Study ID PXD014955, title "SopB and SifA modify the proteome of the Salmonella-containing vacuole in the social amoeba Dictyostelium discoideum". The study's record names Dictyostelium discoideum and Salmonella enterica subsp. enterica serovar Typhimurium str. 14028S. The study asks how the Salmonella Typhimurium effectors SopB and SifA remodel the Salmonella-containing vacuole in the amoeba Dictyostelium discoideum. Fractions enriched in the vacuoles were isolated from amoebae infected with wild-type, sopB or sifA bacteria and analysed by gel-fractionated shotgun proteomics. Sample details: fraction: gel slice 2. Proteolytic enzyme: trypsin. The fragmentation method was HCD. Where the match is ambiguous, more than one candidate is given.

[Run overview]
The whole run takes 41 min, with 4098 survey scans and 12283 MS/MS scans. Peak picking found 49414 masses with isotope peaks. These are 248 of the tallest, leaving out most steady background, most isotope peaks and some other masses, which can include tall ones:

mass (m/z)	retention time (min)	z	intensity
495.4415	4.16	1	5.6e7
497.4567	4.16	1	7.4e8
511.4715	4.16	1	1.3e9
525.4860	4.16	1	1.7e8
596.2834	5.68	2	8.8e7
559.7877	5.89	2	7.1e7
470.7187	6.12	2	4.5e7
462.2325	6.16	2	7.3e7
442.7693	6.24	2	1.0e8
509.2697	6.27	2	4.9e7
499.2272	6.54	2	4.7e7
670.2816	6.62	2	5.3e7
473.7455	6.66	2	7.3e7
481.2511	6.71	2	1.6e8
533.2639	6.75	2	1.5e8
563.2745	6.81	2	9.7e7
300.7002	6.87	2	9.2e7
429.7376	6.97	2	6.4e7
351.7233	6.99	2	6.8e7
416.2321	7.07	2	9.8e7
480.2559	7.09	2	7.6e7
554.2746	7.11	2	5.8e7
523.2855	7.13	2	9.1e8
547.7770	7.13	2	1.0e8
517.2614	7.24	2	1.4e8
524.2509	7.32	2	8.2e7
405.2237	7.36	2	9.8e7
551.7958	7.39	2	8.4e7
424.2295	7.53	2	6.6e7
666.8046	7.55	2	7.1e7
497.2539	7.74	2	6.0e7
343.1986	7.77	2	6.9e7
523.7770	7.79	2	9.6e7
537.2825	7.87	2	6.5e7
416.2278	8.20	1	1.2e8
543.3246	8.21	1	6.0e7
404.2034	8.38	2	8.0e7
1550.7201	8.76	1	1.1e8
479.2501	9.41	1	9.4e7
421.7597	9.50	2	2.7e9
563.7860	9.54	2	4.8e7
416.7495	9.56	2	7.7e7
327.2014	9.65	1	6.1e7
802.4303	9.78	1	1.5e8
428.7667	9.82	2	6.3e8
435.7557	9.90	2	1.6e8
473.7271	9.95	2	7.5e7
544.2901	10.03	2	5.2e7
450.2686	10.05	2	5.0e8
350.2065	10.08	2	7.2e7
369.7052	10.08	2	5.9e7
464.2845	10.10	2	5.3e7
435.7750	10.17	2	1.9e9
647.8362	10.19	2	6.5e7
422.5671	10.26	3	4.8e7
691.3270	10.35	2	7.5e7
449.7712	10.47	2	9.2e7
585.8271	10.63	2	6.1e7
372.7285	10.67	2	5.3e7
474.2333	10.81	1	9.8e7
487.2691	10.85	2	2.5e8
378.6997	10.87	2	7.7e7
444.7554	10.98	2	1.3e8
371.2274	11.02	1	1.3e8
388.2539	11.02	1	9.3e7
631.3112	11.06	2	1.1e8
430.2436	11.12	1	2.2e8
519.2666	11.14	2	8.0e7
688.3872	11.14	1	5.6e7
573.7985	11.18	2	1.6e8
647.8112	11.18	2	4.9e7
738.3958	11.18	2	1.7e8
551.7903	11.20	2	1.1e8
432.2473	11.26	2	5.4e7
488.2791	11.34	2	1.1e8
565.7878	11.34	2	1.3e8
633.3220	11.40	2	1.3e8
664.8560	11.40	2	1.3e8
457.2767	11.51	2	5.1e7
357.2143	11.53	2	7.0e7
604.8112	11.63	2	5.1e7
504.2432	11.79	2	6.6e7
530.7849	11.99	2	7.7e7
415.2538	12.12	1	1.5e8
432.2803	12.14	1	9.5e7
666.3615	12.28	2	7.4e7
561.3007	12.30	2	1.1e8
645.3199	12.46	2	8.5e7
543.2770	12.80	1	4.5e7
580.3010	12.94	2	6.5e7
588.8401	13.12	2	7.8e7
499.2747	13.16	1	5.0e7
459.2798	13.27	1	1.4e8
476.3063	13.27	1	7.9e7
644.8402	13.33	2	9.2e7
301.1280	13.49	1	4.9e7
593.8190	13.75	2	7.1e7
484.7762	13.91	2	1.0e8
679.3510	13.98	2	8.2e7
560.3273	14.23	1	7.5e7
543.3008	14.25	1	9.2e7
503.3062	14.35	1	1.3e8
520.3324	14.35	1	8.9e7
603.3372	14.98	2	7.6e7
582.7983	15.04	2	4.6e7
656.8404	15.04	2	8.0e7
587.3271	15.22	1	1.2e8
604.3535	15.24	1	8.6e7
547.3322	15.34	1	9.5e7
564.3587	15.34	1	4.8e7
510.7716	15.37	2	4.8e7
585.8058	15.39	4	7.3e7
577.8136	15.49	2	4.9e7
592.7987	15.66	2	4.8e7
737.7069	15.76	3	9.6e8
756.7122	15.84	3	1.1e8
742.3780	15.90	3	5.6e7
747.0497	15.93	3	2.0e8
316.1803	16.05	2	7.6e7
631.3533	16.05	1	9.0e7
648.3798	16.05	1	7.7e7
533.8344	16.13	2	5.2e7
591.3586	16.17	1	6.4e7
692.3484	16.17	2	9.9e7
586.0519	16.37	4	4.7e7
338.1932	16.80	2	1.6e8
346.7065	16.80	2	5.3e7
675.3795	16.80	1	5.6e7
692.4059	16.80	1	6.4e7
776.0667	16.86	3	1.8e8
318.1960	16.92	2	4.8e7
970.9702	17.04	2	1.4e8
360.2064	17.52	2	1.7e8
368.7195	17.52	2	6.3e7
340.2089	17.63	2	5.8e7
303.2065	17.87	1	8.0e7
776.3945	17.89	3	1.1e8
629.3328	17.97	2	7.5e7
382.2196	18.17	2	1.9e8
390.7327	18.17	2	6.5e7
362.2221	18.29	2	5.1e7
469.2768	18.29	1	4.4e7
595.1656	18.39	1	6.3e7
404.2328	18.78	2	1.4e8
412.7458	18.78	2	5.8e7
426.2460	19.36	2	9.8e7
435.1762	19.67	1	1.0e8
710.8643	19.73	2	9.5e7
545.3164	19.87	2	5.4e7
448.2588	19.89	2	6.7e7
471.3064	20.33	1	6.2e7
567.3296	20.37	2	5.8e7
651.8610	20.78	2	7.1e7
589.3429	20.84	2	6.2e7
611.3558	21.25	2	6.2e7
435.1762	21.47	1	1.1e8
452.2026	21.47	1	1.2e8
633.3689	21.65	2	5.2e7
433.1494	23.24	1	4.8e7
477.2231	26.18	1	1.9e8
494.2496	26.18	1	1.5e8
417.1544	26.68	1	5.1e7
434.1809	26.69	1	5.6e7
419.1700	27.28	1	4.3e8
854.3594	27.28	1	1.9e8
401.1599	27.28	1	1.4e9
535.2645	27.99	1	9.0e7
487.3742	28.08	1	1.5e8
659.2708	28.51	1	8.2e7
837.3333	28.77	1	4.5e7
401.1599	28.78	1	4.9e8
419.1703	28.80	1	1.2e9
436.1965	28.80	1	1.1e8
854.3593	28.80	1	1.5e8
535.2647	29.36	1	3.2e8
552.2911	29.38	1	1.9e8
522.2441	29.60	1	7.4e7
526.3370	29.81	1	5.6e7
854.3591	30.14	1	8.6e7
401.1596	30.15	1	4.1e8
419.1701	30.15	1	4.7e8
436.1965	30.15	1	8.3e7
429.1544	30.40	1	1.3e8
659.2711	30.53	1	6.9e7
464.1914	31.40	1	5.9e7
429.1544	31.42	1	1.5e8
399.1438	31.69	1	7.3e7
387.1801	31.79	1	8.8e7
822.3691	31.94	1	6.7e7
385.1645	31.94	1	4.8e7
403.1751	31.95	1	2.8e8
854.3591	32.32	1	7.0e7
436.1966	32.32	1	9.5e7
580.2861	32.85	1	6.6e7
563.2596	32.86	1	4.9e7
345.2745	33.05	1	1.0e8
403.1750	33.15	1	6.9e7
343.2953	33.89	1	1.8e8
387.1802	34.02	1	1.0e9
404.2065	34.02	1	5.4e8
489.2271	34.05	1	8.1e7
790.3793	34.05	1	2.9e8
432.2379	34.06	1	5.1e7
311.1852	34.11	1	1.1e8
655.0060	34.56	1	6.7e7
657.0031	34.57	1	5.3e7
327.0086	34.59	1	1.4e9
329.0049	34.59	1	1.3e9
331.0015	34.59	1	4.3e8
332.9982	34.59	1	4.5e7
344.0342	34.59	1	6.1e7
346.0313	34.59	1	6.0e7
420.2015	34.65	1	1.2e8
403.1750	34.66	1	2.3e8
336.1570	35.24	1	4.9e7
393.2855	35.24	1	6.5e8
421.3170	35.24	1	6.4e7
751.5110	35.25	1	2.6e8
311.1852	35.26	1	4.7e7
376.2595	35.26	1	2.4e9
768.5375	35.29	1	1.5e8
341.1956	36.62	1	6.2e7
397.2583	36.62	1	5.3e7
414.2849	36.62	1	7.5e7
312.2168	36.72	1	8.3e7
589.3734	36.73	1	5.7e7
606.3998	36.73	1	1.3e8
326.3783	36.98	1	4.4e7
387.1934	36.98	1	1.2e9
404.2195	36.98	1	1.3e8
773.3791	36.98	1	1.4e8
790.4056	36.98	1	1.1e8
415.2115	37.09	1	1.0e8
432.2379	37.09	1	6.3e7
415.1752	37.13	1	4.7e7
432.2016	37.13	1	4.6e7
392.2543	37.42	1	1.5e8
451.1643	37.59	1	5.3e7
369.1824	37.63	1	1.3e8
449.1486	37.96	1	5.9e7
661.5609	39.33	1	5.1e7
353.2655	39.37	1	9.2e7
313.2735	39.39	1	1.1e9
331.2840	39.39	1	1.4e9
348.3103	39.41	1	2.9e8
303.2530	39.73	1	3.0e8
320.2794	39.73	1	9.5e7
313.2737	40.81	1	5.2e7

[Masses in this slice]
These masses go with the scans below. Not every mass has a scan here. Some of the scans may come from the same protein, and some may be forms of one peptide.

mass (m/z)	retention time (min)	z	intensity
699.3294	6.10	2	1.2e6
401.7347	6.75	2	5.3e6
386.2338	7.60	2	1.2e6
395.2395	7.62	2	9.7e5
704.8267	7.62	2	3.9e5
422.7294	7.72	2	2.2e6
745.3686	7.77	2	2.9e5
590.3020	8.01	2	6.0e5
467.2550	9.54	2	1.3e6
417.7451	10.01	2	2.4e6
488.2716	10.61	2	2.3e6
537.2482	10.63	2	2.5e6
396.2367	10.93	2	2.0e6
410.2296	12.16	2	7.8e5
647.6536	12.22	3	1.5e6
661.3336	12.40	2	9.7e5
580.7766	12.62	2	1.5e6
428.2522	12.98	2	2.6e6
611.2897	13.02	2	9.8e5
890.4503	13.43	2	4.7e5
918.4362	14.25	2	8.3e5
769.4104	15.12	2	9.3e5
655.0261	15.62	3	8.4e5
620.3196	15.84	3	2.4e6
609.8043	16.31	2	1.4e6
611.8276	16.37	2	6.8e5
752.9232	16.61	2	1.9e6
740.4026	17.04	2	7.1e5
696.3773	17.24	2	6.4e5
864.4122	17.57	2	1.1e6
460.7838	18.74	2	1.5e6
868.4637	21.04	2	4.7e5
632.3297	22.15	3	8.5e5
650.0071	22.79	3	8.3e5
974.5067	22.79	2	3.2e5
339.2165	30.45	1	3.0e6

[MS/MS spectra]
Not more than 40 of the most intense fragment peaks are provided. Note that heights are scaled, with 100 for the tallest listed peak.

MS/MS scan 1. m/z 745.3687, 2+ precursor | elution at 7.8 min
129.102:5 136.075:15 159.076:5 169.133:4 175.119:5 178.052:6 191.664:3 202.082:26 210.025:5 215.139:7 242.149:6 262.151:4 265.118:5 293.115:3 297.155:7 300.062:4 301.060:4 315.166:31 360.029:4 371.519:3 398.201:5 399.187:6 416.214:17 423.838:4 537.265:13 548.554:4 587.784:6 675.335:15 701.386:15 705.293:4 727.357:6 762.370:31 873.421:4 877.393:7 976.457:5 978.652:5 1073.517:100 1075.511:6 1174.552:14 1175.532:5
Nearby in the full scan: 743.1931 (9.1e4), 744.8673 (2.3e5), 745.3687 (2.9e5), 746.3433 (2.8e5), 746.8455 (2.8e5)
Fragment matches: -
Proposed sequence: no peptide assigned

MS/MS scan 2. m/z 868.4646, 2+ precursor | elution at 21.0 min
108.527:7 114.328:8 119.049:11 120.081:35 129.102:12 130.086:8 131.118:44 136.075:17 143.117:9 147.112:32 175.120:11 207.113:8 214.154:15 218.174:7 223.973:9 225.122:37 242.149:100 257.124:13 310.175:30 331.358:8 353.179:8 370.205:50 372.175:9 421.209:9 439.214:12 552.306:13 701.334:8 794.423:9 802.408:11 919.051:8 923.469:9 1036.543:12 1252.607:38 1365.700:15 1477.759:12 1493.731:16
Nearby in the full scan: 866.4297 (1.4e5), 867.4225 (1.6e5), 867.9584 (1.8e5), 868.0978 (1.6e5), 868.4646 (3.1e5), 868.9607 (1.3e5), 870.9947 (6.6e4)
Fragment matches: 147.11 is y1 +K, 310.18 is y2 +Y, 439.21 is y3 +E, 552.31 is y4 +I, 794.42 is y6 +EI, 923.47 is y7 +E, 1036.54 is y8 +L, 1252.61 is y10 +SE, 1365.70 is y11 +L, 242.15 is b2 +LQ, 370.21 is b3 +Q, 129.10 is y1-H2O, 130.09 is y1-NH3, 421.21 is y3-H2O, 802.41 is y13-H2O 2+, 225.12 is b2-NH3, 353.18 is b3-NH3, 214.15 is a2, 257.12 is int QQ, 372.18 is int ELE, 136.08 is Imm-Y
Proposed sequence: LQQLSELEEIIEYK via the M+1 peak
P(correct): 0.99

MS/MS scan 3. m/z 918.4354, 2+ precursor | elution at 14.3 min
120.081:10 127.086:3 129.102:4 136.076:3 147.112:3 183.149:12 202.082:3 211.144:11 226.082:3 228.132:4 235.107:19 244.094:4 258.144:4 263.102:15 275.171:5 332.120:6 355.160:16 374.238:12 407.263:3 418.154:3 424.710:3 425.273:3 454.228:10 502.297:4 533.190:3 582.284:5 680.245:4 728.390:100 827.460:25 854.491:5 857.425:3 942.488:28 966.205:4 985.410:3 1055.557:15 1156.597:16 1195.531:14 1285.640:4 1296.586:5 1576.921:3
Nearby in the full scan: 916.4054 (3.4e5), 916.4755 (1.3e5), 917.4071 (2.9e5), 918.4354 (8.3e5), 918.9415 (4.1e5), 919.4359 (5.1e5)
Fragment matches: 147.11 is y1 +K, 275.17 is y2 +Q, 374.24 is y3 +V, 502.30 is y4 +Q, 728.39 is y6 +PE, 827.46 is y7 +V, 942.49 is y8 +D, 1055.56 is y9 +L, 263.10 is b2 +DF, 680.25 is b6, 129.10 is y1-H2O, 258.14 is y2-NH3, 332.12 is b3-H2O, 533.19 is b5-H2O, 235.11 is a2, 202.08 is int SN, 226.08 is int NE-H2O, 228.13 is int QV, 244.09 is int NE, 355.16 is int PEQ, 418.15 is int SSNE, 454.23 is int VPEQ, 582.28 is int PEQVQ, 120.08 is Imm-F
Proposed sequence: DFSSNETLDVPEQVQK
P(correct): 0.99

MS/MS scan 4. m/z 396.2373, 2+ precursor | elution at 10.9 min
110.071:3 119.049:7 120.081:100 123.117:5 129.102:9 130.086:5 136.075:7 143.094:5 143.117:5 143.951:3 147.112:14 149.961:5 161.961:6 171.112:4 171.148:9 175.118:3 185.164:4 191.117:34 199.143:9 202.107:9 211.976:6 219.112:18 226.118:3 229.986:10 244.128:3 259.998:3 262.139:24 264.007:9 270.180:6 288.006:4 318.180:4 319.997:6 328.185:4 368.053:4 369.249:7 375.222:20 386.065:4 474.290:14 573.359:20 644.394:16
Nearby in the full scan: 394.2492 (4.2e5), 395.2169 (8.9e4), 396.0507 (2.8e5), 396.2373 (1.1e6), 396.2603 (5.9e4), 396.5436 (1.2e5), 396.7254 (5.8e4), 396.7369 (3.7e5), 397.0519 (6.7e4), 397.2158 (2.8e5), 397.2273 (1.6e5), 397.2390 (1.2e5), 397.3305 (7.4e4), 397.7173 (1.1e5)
Fragment matches: 147.11 is y1 +K, 262.14 is y2 +D, 375.22 is y3 +I, 474.29 is y4 +V, 573.36 is y5 +V, 644.39 is y6 +A, 219.11 is b2 +FA, 318.18 is b3 +V, 129.10 is y1-H2O, 130.09 is y1-NH3, 244.13 is y2-H2O, 191.12 is a2, 143.12 is int AV-CO, 171.11 is int AV, 171.15 is int VV-CO, 199.14 is int VV, 270.18 is int AVV, 328.19 is int VID, 120.08 is Imm-F
Proposed sequence: FAVVIDK
P(correct): 0.99

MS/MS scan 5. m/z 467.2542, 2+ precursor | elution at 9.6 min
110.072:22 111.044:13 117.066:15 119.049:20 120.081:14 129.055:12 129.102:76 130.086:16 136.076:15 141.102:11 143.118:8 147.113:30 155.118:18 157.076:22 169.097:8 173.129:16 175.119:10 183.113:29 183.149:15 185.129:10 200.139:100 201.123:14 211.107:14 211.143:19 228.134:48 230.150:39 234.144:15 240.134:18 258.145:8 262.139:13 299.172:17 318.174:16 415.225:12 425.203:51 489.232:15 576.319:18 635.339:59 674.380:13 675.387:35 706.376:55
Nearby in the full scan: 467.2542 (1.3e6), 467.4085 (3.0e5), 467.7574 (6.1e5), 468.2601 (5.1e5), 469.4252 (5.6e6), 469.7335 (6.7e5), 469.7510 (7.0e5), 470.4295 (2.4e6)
Fragment matches: 147.11 is y1 +K, 262.14 is y2 +D, 425.20 is y3 +Y, 635.34 is y5 +PI, 318.17 is y5 2+, 706.38 is y6 +A, 228.13 is b2 +NL, 299.17 is b3 +A, 129.10 is y1-H2O, 130.09 is y1-NH3, 211.11 is b2-NH3, 200.14 is a2, 141.10 is int AP-CO, 169.10 is int AP, 183.15 is int PI-CO, 185.13 is int LA, 211.14 is int PI, 489.23 is int PIYD, 136.08 is Imm-Y
Proposed sequence: NLAPIYDK
P(correct): 0.99

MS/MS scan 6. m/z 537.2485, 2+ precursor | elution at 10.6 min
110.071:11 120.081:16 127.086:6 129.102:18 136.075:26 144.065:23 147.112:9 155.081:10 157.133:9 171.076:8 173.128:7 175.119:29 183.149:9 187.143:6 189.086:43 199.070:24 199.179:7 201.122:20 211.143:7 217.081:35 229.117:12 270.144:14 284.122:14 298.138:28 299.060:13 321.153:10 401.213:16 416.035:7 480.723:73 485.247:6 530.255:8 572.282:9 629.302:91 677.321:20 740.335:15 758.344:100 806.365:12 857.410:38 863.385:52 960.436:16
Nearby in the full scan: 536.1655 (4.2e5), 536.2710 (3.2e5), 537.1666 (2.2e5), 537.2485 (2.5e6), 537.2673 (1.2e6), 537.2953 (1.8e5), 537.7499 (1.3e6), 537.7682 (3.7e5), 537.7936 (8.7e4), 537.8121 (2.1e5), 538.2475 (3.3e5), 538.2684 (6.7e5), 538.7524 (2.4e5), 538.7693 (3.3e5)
Fragment matches: 175.12 is y1 +R, 485.25 is y3 +FY, 572.28 is y4 +S, 629.30 is y5 +G, 758.34 is y6 +E, 857.41 is y7 +V, 217.08 is b2 +DT, 321.15 is y2-NH3, 740.34 is y6-H2O, 199.07 is b2-H2O, 298.14 is b3-H2O, 189.09 is a2, 173.13 is int TV-CO, 201.12 is int TV, 229.12 is int VE, 120.08 is Imm-F, 136.08 is Imm-Y
Proposed sequence: DTVEGSFYR
P(correct): 0.99

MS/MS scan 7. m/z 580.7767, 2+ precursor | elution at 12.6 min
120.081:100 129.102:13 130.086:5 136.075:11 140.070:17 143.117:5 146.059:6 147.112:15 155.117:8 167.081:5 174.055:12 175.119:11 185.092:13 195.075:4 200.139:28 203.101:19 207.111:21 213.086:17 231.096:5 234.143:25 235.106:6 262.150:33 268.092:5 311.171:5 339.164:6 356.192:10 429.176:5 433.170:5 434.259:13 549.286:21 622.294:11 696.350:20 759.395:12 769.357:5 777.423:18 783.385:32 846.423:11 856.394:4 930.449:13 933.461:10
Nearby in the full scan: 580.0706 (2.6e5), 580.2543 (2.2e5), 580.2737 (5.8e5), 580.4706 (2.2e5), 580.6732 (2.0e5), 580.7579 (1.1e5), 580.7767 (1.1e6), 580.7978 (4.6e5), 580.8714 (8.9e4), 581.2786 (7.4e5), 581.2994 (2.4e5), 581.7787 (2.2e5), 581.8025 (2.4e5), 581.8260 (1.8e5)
Fragment matches: 147.11 is y1 +K, 234.14 is y2 +S, 434.26 is y4 +TV, 549.29 is y5 +D, 696.35 is y6 +F, 783.39 is y7 +S, 930.45 is y8 +F, 231.10 is b2 +ET, 129.10 is y1-H2O, 130.09 is y1-NH3, 213.09 is b2-H2O, 203.10 is a2, 207.11 is int FS-CO, 235.11 is int FS, 120.08 is Imm-F
Proposed sequence: ETFSFDTVSK
P(correct): 0.99

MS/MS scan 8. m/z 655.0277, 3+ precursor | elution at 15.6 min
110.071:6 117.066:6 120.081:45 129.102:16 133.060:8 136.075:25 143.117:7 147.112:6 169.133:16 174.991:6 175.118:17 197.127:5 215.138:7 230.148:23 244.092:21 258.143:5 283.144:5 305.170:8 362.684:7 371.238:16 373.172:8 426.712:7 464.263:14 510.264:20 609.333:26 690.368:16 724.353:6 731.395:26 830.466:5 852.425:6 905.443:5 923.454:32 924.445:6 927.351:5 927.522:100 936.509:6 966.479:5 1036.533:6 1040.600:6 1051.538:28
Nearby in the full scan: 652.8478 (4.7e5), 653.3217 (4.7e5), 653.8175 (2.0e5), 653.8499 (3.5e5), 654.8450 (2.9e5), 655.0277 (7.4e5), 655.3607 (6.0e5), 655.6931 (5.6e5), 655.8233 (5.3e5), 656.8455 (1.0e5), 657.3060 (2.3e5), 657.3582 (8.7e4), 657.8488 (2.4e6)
Fragment matches: 175.12 is y1 +R, 731.40 is y6, 830.47 is y7 +V, 927.52 is y8 +P, 464.26 is y8 2+, 1040.60 is y9 +L, 510.26 is b5, 609.33 is b6 +V, 305.17 is b6 2+, 724.35 is b7 +D, 362.68 is b7 2+, 852.43 is b8 +Q, 426.71 is b8 2+, 923.45 is b9 +A, 1036.53 is b10 +L, 905.44 is b9-H2O, 169.13 is int PV-CO, 197.13 is int PV, 215.14 is int TL, 244.09 is int DQ, 110.07 is Imm-H
Proposed sequence: HSATLVDQALPVSQELVR
P(correct): 0.99

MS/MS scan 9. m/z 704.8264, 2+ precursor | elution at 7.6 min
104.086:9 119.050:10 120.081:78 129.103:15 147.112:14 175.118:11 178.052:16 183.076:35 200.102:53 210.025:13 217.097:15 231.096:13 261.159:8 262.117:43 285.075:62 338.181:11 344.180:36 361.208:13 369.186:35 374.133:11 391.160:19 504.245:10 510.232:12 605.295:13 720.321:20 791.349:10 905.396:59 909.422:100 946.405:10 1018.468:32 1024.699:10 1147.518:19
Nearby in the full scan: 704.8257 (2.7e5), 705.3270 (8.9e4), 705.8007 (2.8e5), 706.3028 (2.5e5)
Fragment matches: 175.12 is y1 +R, 605.30 is y5, 720.32 is y6 +D, 791.35 is y7 +A, 262.12 is b2 +FN, 391.16 is b3 +E, 504.25 is b4 +L, 905.40 is b8, 1147.52 is b10 +NQ, 374.13 is b3-NH3, 120.08 is Imm-F
Proposed sequence: FNELNADTNQSR
P(correct): 0.99

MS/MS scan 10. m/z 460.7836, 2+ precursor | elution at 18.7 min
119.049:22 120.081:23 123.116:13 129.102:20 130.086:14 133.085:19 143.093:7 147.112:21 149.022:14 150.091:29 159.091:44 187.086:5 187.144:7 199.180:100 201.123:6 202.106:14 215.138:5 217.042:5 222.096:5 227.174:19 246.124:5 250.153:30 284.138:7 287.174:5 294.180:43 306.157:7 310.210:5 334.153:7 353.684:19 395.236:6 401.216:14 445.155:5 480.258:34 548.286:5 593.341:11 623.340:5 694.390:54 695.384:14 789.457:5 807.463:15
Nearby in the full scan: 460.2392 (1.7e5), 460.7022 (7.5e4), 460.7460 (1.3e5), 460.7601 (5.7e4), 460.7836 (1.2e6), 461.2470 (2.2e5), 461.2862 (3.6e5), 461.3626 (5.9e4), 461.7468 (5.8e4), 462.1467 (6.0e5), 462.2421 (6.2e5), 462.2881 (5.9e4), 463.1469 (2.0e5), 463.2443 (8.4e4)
Fragment matches: 147.11 is y1 +K, 294.18 is y2 +F, 480.26 is y3 +W, 593.34 is y4 +L, 694.39 is y5 +T, 227.17 is b2 +LL, 129.10 is y1-H2O, 130.09 is y1-NH3, 789.46 is y6-H2O, 395.24 is y6-H2O 2+, 310.21 is b3-H2O, 199.18 is a2, 187.14 is int LT-CO, 215.14 is int LT, 306.16 is int WF-CO, 334.15 is int WF, 401.22 is int TLW, 548.29 is int TLWF, 120.08 is Imm-F, 159.09 is Imm-W
Proposed sequence: LLTLWFK
P(correct): 0.99

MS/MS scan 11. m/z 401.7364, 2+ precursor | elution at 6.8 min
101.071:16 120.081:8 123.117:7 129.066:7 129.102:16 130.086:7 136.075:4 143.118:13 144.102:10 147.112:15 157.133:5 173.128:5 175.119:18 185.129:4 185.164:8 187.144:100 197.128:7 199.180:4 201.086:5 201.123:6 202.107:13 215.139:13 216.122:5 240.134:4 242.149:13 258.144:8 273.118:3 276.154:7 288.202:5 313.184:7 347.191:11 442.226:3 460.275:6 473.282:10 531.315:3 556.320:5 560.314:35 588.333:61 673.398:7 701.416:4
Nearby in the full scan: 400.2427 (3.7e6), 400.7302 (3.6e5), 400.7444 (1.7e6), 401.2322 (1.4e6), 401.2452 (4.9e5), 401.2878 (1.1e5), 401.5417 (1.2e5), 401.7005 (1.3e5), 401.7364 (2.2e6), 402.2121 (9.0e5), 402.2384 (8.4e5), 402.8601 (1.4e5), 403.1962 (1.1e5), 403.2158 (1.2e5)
Fragment matches: 147.11 is y1 +K, 276.15 is y2 +E, 347.19 is y3 +A, 460.28 is y4 +L, 531.32 is y5 +A, 588.33 is y6 +G, 701.42 is y7 +L, 215.14 is b2 +TL, 129.10 is y1-H2O, 130.09 is y1-NH3, 258.14 is y2-H2O, 197.13 is b2-H2O, 187.14 is a2, 101.07 is int GA-CO, 129.07 is int GA, 157.13 is int AL-CO, 185.13 is int AL, 201.09 is int AE, 242.15 is int LGA, 313.18 is int GALA
Proposed sequence: TLGALAEK
P(correct): 0.99

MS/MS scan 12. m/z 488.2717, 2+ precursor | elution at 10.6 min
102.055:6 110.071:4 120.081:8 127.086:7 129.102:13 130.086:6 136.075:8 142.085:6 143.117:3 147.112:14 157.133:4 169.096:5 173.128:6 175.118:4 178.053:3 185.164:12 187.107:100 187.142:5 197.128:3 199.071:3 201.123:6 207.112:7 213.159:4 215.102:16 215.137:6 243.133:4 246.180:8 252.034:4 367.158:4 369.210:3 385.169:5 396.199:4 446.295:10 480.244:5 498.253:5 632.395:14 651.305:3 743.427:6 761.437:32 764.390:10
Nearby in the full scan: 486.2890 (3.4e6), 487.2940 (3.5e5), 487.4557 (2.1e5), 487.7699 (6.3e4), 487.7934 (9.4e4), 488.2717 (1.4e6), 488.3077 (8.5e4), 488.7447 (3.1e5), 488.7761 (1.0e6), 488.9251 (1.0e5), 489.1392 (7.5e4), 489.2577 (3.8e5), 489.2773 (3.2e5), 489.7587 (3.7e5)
Fragment matches: 147.11 is y1 +K, 246.18 is y2 +V, 446.30 is y4 +SI, 632.40 is y6 +SV, 761.44 is y7 +E, 215.10 is b2 +DV, 129.10 is y1-H2O, 130.09 is y1-NH3, 215.14 is y4-NH3 2+, 743.43 is y7-H2O, 187.11 is a2, 173.13 is int SI-CO, 185.16 is int IV-CO, 201.12 is int SI, 213.16 is int IV, 102.06 is Imm-E
Proposed sequence: DVESVSIVK
P(correct): 0.99

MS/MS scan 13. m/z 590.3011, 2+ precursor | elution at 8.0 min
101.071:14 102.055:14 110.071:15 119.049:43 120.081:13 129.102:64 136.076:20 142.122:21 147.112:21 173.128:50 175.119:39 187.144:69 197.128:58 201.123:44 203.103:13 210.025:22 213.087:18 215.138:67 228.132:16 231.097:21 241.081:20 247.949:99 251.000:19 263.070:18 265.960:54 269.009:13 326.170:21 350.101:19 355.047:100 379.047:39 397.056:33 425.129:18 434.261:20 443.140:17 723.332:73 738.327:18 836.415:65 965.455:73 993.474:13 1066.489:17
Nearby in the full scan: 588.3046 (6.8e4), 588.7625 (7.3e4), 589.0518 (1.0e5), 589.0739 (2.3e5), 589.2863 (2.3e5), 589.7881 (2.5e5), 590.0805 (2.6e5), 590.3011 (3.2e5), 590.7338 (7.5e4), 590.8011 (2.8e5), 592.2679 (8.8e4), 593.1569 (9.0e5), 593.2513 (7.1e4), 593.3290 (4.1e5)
Fragment matches: 147.11 is y1 +K, 434.26 is y4 +STV, 723.33 is y6 +C(cam)E, 836.42 is y7 +I, 965.46 is y8 +E, 215.14 is b2 +LT, 129.10 is y1-H2O, 197.13 is b2-H2O, 326.17 is b3-H2O, 187.14 is a2, 102.06 is Imm-E
Proposed sequence: LTEIC(cam)ESTVK
P(correct): 0.99

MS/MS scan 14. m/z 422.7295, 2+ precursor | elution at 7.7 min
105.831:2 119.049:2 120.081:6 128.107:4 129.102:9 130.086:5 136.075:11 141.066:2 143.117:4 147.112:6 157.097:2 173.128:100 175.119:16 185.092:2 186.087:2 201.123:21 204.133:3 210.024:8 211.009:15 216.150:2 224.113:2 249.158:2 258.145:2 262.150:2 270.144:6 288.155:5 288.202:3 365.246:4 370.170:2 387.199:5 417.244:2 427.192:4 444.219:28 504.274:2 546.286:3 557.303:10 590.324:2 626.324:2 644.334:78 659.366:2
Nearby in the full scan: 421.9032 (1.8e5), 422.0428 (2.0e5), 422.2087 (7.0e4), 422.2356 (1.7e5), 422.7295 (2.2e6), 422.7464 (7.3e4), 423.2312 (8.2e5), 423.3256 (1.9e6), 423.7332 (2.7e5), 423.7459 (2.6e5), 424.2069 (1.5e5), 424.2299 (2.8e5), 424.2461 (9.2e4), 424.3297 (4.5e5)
Fragment matches: 175.12 is y1 +R, 387.20 is y3 +PD, 444.22 is y4 +G, 557.30 is y5 +L, 644.33 is y6 +S, 201.12 is b2 +SI, 288.16 is b3 +S, 370.17 is y3-NH3, 427.19 is y4-NH3, 626.32 is y6-H2O, 270.14 is b3-H2O, 173.13 is a2, 258.15 is int SLG
Proposed sequence: SISLGPDR
P(correct): 0.90

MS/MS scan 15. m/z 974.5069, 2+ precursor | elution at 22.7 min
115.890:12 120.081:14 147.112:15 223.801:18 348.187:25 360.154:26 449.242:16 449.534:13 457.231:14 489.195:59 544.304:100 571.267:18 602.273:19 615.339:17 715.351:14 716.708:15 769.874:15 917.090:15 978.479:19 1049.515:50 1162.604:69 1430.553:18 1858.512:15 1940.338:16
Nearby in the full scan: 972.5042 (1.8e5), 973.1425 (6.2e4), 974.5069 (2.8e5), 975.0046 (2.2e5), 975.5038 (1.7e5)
Fragment matches: 147.11 is y1 +K, 348.19 is y3 +SN, 544.30 is y5 +PV, 615.34 is y6 +A, 978.48 is y9 +DTF, 1049.52 is y10 +A, 1162.60 is y11 +L, 360.15 is int PDF, 489.20 is int PDFE, 602.27 is int PDFEI, 120.08 is Imm-F
Proposed sequence: LAPDFEILADTFAPVSNK
P(correct): 0.90

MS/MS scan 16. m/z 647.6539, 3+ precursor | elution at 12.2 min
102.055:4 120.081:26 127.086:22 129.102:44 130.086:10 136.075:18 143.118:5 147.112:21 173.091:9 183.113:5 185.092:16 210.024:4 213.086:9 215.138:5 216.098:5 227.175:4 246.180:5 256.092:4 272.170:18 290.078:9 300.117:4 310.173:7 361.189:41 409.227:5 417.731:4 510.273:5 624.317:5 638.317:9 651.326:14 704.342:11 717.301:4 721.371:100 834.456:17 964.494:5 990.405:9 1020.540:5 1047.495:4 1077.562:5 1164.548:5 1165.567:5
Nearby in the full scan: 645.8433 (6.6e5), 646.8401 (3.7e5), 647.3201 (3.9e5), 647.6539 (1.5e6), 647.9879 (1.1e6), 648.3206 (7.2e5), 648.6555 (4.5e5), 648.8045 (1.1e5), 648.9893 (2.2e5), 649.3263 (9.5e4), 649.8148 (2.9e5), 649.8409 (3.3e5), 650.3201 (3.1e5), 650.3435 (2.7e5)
Fragment matches: 272.17 is y2 +PR, 409.23 is y3 +H, 510.27 is y4 +T, 624.32 is y5 +N, 721.37 is y6 +P, 361.19 is y6 2+, 834.46 is y7 +L, 417.73 is y7 2+, 1020.54 is y9 +SV, 1077.56 is y10 +G, 213.09 is b2 +DP, 300.12 is b3 +S, 717.30 is b7, 704.34 is y6-NH3, 990.41 is b10-H2O, 185.09 is a2, 216.10 is int SQ, 120.08 is Imm-F
Proposed sequence: DPSTTSQFGSVLPNTHPR
P(correct): 0.99

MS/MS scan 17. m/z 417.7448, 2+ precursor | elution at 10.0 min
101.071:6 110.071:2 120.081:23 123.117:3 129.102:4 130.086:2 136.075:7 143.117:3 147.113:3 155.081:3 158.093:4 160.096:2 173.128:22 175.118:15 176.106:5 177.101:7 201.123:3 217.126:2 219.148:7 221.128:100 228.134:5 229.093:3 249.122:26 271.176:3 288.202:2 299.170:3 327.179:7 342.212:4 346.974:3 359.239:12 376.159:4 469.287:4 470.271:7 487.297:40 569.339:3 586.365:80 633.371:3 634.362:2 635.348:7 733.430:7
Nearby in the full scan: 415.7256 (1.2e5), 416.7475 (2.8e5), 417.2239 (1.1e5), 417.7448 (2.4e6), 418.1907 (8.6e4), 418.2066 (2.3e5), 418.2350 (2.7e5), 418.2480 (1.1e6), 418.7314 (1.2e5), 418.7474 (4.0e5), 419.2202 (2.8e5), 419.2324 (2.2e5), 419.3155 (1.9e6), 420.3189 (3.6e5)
Fragment matches: 175.12 is y1 +R, 288.20 is y2 +L, 359.24 is y3 +A, 487.30 is y4 +Q, 586.37 is y5 +V, 733.43 is y6 +F, 249.12 is b2 +TF, 158.09 is y1-NH3, 271.18 is y2-NH3, 342.21 is y3-NH3, 469.29 is y4-H2O, 470.27 is y4-NH3, 569.34 is y5-NH3, 221.13 is a2, 228.13 is int VQ, 299.17 is int VQA, 101.07 is Imm-Q, 120.08 is Imm-F
Proposed sequence: TFVQALR
P(correct): 0.99

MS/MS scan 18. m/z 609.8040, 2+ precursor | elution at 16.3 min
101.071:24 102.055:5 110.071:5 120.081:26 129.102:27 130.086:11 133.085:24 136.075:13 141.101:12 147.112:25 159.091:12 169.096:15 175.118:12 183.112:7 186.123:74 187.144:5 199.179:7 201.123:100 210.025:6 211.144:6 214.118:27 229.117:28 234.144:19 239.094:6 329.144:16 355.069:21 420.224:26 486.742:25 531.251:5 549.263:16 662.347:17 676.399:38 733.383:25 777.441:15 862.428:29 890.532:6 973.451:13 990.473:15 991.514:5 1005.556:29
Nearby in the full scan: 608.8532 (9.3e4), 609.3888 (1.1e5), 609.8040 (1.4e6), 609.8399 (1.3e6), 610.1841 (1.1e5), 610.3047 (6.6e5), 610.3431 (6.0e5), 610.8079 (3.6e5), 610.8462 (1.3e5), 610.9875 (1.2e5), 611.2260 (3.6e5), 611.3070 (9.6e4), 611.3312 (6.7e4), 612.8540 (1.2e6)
Fragment matches: 147.11 is y1 +K, 234.14 is y2 +S, 420.22 is y3 +W, 549.26 is y4 +E, 662.35 is y5 +L, 733.38 is y6 +A, 862.43 is y7 +E, 990.47 is y8 +Q, 229.12 is b2 +DL, 129.10 is y1-H2O, 130.09 is y1-NH3, 531.25 is y4-H2O, 973.45 is y8-NH3, 486.74 is y8-H2O 2+, 201.12 is a2, 329.14 is int QEA, 101.07 is Imm-Q, 102.06 is Imm-E, 159.09 is Imm-W
Proposed sequence: DLQEALEWSK
P(correct): 0.99

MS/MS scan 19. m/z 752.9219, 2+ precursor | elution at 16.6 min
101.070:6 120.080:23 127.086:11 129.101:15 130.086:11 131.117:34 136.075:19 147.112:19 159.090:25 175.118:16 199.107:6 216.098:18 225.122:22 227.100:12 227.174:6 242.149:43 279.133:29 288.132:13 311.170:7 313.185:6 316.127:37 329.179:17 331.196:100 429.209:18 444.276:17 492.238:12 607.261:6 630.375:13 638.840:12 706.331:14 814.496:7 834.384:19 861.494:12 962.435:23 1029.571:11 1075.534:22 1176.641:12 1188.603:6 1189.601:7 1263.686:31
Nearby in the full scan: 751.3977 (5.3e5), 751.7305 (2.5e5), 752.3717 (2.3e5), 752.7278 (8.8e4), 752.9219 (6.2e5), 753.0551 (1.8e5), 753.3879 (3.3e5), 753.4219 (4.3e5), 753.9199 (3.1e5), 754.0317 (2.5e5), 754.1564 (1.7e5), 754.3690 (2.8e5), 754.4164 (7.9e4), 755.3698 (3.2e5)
Fragment matches: 147.11 is y1 +K, 331.20 is y3 +PS, 444.28 is y4 +I, 630.38 is y6 +SV, 814.50 is y8 +AL, 1029.57 is y10 +SQ, 1176.64 is y11 +F, 1263.69 is y12 +S, 242.15 is b2 +IQ, 329.18 is b3 +S, 129.10 is y1-H2O, 130.09 is y1-NH3, 313.19 is y3-H2O, 225.12 is b2-NH3, 311.17 is b3-H2O, 101.07 is Imm-Q, 120.08 is Imm-F
Proposed sequence: IQSFSQALSVIPSK
P(correct): 0.99

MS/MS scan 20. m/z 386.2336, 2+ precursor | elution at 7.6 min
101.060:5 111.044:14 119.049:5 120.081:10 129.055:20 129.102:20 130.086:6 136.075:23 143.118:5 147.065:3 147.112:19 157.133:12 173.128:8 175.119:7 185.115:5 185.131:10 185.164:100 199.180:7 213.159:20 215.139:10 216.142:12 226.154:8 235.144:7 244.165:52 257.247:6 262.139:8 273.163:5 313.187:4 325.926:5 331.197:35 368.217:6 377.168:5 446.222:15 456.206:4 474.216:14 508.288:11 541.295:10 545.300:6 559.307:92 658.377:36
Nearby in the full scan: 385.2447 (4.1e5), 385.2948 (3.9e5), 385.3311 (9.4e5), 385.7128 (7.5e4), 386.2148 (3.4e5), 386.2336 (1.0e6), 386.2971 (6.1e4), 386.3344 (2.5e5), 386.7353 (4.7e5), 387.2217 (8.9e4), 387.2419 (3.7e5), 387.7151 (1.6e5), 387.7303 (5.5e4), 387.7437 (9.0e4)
Fragment matches: 147.11 is y1 +K, 244.17 is y2 +P, 331.20 is y3 +S, 446.22 is y4 +D, 559.31 is y5 +L, 658.38 is y6 +V, 213.16 is b2 +LV, 129.10 is y1-H2O, 130.09 is y1-NH3, 226.15 is y2-H2O, 313.19 is y3-H2O, 541.30 is y5-H2O, 185.16 is a2
Proposed sequence: LVLDSPK
P(correct): 0.99

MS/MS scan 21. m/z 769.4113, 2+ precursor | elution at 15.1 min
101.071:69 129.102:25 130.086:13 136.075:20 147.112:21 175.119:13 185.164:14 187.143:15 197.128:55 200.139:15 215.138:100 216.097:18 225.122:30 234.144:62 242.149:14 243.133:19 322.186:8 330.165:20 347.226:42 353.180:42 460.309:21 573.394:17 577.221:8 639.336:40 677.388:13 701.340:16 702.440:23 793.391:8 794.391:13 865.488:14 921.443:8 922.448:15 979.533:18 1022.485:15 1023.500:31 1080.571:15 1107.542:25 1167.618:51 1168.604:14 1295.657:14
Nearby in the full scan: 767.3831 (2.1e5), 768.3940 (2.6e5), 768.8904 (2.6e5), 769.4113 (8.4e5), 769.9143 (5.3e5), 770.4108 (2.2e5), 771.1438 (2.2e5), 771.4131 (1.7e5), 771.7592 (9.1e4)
Fragment matches: 147.11 is y1 +K, 234.14 is y2 +S, 347.23 is y3 +I, 460.31 is y4 +L, 573.39 is y5 +L, 702.44 is y6 +E, 865.49 is y7 +Y, 979.53 is y8 +N, 1167.62 is y10 +ST, 243.13 is b2 +EI, 129.10 is y1-H2O, 130.09 is y1-NH3, 639.34 is y11-H2O 2+, 225.12 is b2-H2O, 353.18 is b3-H2O, 215.14 is a2, 216.10 is int QS, 242.15 is int IQ, 101.07 is Imm-Q, 136.08 is Imm-Y
Proposed sequence: EIQSTNYELLISK
P(correct): 0.99

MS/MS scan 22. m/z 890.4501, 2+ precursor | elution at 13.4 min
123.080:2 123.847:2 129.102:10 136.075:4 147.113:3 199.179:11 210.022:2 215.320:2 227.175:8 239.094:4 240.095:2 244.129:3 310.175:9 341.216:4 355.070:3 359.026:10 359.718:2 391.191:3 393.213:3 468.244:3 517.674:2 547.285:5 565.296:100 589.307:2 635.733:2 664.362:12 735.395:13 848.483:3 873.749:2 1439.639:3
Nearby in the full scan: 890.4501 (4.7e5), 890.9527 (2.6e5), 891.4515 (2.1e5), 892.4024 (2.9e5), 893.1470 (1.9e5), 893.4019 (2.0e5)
Fragment matches: 147.11 is y1 +K, 310.18 is y2 +Y, 468.24 is y4 +GT, 565.30 is y5 +P, 664.36 is y6 +V, 735.40 is y7 +A, 848.48 is y8 +L, 227.18 is b2 +LL, 341.22 is b3 +N, 129.10 is y1-H2O, 393.21 is y3-H2O, 547.29 is y5-H2O, 199.18 is a2, 136.08 is Imm-Y
Proposed sequence: LLNSNNM(ox)ELAVPGTYK
P(correct): 0.99

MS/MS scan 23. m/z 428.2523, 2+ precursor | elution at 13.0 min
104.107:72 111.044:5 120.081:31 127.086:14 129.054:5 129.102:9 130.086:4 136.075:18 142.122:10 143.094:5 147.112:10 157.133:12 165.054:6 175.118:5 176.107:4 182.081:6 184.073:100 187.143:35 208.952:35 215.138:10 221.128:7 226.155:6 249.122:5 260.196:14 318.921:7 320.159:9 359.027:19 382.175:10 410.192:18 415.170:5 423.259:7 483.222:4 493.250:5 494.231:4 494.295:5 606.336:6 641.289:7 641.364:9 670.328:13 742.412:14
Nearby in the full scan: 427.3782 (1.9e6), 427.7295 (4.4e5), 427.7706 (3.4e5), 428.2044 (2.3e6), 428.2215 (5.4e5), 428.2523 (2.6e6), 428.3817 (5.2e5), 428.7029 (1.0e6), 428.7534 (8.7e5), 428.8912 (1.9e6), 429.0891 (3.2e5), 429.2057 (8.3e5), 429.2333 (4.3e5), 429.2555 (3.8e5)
Fragment matches: 147.11 is y1 +K, 260.20 is y2 +I, 423.26 is y3 +Y, 494.30 is y4 +A, 641.36 is y5 +F, 742.41 is y6 +T, 215.14 is b2 +IT, 129.10 is y1-H2O, 130.09 is y1-NH3, 187.14 is a2, 320.16 is int TFA, 382.18 is int FAY, 483.22 is int TFAY, 120.08 is Imm-F, 136.08 is Imm-Y
Proposed sequence: ITFAYIK
P(correct): 0.95

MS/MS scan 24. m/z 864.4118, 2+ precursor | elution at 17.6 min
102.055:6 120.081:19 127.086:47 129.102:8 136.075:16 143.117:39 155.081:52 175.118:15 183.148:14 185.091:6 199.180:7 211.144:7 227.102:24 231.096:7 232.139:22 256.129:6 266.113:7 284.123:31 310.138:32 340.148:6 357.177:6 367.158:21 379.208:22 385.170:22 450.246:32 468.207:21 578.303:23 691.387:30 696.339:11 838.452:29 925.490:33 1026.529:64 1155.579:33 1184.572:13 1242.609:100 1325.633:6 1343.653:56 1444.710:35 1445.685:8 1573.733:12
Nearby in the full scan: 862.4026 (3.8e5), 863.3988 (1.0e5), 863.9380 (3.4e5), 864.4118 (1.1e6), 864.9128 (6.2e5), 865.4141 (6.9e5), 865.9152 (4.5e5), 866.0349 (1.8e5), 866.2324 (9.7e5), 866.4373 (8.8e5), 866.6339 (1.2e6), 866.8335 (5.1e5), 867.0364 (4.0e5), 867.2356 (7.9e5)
Fragment matches: 175.12 is y1 +R, 232.14 is y2 +G, 379.21 is y3 +F, 450.25 is y4 +A, 578.30 is y5 +Q, 691.39 is y6 +L, 838.45 is y7 +F, 925.49 is y8 +S, 1026.53 is y9 +T, 1155.58 is y10 +E, 1242.61 is y11 +S, 1343.65 is y12 +T, 1444.71 is y13 +T, 1573.73 is y14 +E, 155.08 is b2 +GP, 284.12 is b3 +E, 385.17 is b4 +T, 1325.63 is y12-H2O, 266.11 is b3-H2O, 367.16 is b4-H2O, 468.21 is b5-H2O, 127.09 is a2, 256.13 is a3, 357.18 is a4, 227.10 is int PE, 231.10 is int ET, 102.06 is Imm-E, 120.08 is Imm-F
Proposed sequence: GPETTSETSFLQAFGR
P(correct): 0.99

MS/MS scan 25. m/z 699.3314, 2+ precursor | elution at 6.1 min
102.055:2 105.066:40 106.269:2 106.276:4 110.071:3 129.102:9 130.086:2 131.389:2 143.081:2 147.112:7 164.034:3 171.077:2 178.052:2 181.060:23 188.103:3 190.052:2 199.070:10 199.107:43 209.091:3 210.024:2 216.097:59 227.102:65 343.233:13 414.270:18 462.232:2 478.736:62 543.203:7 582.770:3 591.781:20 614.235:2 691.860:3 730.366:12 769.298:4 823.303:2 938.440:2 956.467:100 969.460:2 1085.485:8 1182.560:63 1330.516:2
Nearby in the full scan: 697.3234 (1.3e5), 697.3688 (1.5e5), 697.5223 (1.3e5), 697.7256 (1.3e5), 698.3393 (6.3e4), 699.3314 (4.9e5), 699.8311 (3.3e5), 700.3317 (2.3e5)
Fragment matches: 147.11 is y1 +K, 343.23 is y3 +PV, 414.27 is y4 +A, 730.37 is y7 +SND, 956.47 is y9 +PE, 478.74 is y9 2+, 1182.56 is y11 +PE, 591.78 is y11 2+, 216.10 is b2 +SQ, 129.10 is y1-H2O, 130.09 is y1-NH3, 199.07 is b2-NH3, 188.10 is a2, 199.11 is int PE-CO, 209.09 is int PE-H2O, 227.10 is int PE, 543.20 is int PESND, 614.24 is int PESNDA, 102.06 is Imm-E
Proposed sequence: SQPEPESNDAPVK
P(correct): 0.99

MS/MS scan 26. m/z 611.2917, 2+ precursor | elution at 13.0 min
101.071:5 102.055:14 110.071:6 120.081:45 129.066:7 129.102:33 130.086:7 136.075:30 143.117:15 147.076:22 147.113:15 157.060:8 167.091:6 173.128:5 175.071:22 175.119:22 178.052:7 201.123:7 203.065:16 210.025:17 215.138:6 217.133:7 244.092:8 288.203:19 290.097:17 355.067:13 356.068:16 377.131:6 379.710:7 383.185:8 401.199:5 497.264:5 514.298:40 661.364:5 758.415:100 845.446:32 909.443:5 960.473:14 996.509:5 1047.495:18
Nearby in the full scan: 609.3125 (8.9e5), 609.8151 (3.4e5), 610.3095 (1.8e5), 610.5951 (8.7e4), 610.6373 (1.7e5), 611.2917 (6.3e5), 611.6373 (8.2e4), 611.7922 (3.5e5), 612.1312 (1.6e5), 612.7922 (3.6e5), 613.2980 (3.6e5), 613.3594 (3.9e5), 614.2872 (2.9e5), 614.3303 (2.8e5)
Fragment matches: 175.12 is y1 +R, 288.20 is y2 +L, 514.30 is y4 +PE, 661.36 is y5 +F, 758.42 is y6 +P, 379.71 is y6 2+, 845.45 is y7 +S, 960.47 is y8 +D, 1047.50 is y9 +S, 175.07 is b2 +SS, 377.13 is b4 +SD, 497.26 is y4-NH3, 157.06 is b2-H2O, 244.09 is b3-H2O, 147.08 is a2, 203.07 is int SD, 290.10 is int SSD, 102.06 is Imm-E, 120.08 is Imm-F
Proposed sequence: SSSDSPFPELR
P(correct): 0.99

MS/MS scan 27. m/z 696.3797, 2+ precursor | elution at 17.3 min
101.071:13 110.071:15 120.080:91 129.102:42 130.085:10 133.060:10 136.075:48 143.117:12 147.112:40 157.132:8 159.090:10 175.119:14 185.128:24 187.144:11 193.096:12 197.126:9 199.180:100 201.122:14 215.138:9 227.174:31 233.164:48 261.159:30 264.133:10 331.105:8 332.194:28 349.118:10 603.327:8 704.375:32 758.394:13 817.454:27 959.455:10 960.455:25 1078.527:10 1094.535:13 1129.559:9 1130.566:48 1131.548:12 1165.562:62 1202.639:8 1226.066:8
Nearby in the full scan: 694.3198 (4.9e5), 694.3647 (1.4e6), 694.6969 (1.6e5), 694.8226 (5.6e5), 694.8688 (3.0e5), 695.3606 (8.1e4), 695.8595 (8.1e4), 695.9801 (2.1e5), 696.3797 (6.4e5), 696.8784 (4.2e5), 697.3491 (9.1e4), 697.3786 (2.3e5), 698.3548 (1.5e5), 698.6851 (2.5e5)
Fragment matches: -
Proposed sequence: no reliable match

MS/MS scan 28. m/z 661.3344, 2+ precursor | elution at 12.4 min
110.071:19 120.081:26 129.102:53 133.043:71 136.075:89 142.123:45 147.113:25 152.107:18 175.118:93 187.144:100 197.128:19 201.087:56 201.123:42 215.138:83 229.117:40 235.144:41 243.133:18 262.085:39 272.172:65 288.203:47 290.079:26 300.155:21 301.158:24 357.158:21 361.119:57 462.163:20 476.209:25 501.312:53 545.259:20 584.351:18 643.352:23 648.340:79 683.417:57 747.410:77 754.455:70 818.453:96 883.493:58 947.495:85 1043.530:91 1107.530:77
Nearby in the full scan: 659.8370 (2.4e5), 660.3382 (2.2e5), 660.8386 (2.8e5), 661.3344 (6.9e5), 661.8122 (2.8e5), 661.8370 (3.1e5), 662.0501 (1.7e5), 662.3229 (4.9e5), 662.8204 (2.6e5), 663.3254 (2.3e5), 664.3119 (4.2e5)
Fragment matches: 175.12 is y1 +R, 288.20 is y2 +L, 501.31 is y4 +NV, 747.41 is y6 +VM(ox), 818.45 is y7 +A, 947.50 is y8 +E, 1107.53 is y9 +C(cam), 215.14 is b2 +LT, 584.35 is y5-CH4SO, 683.42 is y6-CH4SO, 754.46 is y7-CH4SO, 883.49 is y8-CH4SO, 1043.53 is y9-CH4SO, 545.26 is y9-H2O 2+, 197.13 is b2-H2O, 357.16 is b3-H2O, 187.14 is a2, 201.09 is int EA, 262.09 is int TC(cam), 290.08 is int C(cam)E, 300.16 is int EAV, 361.12 is int C(cam)EA, 462.16 is int TC(cam)EA, 133.04 is Imm-C(cam)
Proposed sequence: LTC(cam)EAVM(ox)NVLR
P(correct): 0.99

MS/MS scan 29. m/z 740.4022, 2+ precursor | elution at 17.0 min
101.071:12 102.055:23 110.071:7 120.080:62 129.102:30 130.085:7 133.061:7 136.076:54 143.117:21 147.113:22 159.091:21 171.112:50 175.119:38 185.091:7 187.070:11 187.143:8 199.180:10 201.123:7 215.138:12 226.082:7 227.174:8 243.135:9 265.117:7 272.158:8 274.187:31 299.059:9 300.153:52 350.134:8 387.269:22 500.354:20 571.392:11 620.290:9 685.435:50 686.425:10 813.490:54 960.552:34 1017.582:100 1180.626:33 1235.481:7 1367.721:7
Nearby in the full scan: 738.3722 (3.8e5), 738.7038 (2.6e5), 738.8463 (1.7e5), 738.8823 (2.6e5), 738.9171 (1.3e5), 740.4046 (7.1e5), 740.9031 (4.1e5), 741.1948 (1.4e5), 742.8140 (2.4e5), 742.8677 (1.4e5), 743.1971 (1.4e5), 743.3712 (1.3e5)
Fragment matches: 175.12 is y1 +R, 274.19 is y2 +V, 387.27 is y3 +I, 500.35 is y4 +L, 571.39 is y5 +A, 685.44 is y6 +N, 813.49 is y7 +Q, 960.55 is y8 +F, 1017.58 is y9 +G, 171.11 is b2 +LG, 300.15 is b3 +E, 143.12 is a2, 272.16 is a3, 187.07 is int GE, 199.18 is int LI-CO, 227.17 is int LI, 350.13 is int GEY, 101.07 is Imm-Q, 102.06 is Imm-E, 120.08 is Imm-F, 136.08 is Imm-Y
Proposed sequence: LGEYGFQNALIVR
P(correct): 0.99

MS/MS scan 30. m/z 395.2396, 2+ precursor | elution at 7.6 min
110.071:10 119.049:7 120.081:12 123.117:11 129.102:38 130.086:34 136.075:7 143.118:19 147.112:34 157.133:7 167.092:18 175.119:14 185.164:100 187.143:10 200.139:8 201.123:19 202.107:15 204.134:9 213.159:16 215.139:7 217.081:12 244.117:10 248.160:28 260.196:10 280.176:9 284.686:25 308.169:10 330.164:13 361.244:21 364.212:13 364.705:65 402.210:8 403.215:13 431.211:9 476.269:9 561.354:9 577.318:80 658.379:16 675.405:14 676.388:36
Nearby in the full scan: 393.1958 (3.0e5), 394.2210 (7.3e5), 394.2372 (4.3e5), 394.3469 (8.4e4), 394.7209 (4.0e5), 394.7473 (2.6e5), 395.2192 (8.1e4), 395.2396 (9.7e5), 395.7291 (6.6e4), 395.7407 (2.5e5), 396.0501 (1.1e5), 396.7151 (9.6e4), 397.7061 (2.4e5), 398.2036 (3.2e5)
Fragment matches: 147.11 is y1 +K, 248.16 is y2 +T, 361.24 is y3 +L, 476.27 is y4 +D, 577.32 is y5 +T, 676.39 is y6 +V, 213.16 is b2 +LV, 129.10 is y1-H2O, 130.09 is y1-NH3, 658.38 is y6-H2O, 185.16 is a2, 187.14 is int LT-CO, 201.12 is int VT, 215.14 is int LT, 217.08 is int TD, 330.16 is int TDL, 431.21 is int TDLT
Proposed sequence: LVTDLTK
P(correct): 0.95

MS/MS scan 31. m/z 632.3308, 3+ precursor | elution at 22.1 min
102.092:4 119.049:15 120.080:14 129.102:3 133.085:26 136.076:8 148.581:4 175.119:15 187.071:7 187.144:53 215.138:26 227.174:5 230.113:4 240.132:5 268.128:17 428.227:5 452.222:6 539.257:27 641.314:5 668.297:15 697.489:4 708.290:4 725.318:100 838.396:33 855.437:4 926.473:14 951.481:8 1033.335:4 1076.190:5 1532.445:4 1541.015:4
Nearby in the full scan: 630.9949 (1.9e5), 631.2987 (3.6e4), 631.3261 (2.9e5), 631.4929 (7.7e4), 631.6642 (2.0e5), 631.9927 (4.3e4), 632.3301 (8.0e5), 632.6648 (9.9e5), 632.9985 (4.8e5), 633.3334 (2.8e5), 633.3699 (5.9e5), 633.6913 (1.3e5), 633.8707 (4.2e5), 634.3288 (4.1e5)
Fragment matches: 175.12 is y1 +R, 452.22 is y3 +YN, 539.26 is y4 +S, 668.30 is y5 +E, 725.32 is y6 +G, 838.40 is y7 +L, 951.48 is y8 +L, 215.14 is b2 +TL, 708.29 is y6-NH3, 641.31 is b6-H2O, 855.44 is b8-H2O, 926.47 is b9-H2O, 187.14 is a2, 187.07 is int GE, 227.17 is int LL, 136.08 is Imm-Y
Proposed sequence: TLVDTELTALLGESYNR
P(correct): 0.99

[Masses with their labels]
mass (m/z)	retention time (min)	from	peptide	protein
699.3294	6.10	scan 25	SQPEPESNDAPVK	pdi2
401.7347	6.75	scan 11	TLGALAEK	tor
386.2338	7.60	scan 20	LVLDSPK	pdi2
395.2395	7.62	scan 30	LVTDLTK	ALB of Bos taurus, a contaminant
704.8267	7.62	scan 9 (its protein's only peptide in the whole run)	FNELNADTNQSR	NF-X1-type zinc finger-containing protein (Q54XT3) (rests on one peptide)
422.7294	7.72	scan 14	SISLGPDR	tor
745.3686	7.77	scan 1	unassigned	-
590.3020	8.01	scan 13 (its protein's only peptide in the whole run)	LTEIC(cam)ESTVK	Calcineurin-like phosphoesterase domain-containing protein (Q54PY8) (rests on one peptide)
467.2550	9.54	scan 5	NLAPIYDK	pdi2
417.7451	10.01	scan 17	TFVQALR	tor
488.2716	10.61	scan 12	DVESVSIVK	pdi2
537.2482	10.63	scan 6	DTVEGSFYR	tor
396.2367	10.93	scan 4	FAVVIDK	pdi2
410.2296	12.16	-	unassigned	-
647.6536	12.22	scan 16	DPSTTSQFGSVLPNTHPR	tor
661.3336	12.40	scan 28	LTC(cam)EAVM(ox)NVLR	tor
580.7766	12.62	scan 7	ETFSFDTVSK	pdi2
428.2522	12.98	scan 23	ITFAYIK	tor
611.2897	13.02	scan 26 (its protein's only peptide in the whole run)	SSSDSPFPELR	DUF4282 domain-containing protein (Q54XN5) (rests on one peptide)
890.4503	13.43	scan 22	LLNSNNM(ox)ELAVPGTYK	tor
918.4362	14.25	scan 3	DFSSNETLDVPEQVQK	tor
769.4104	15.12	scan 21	EIQSTNYELLISK	tor
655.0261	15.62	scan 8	HSATLVDQALPVSQELVR	tor
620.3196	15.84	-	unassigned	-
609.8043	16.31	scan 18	DLQEALEWSK	tor
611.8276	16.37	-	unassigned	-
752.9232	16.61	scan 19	IQSFSQALSVIPSK	tor
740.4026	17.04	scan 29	LGEYGFQNALIVR	ALB of Bos taurus, a contaminant
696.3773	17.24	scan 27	unassigned	-
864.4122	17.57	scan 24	GPETTSETSFLQAFGR	tor
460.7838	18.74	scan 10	LLTLWFK	tor
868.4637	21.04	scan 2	LQQLSELEEIIEYK via the M+1 peak	tor
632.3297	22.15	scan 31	TLVDTELTALLGESYNR	tor
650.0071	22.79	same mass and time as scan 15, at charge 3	LAPDFEILADTFAPVSNK	pdi1
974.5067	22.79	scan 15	LAPDFEILADTFAPVSNK	pdi1
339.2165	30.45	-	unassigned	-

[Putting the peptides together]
- Scans 2, 3, 6, 8, 10, 11, 14, 16, 17, 18, 19, 21, 22, 23, 24, 28 and 31: 17 peptides of Serine/threonine-protein kinase tor (tor, Q86C65). These scans cover residues 1077-1089, 1260-1267, 1418-1426, 1448-1464, 1472-1485, 1562-1586, 1603-1609, 1699-1706, 1714-1720, 1809-1826, 1869-1894, 1938-1953, 1961-1974, 2206-2216 and 2343-2358 of its 2380 residues.
- Scans 4, 5, 7, 12, 20 and 25: 6 peptides of Protein disulfide-isomerase 2 (pdi2, Q54EN4). These scans cover residues 198-204, 342-351, 367-379, 389-395, 411-418 and 425-433 of its 513 residues.
- Scans 29 and 30: 2 peptides of Albumin (ALB, P02769, Bos taurus), a common contaminant. These scans cover residues 257-263 and 421-433 of its 607 residues.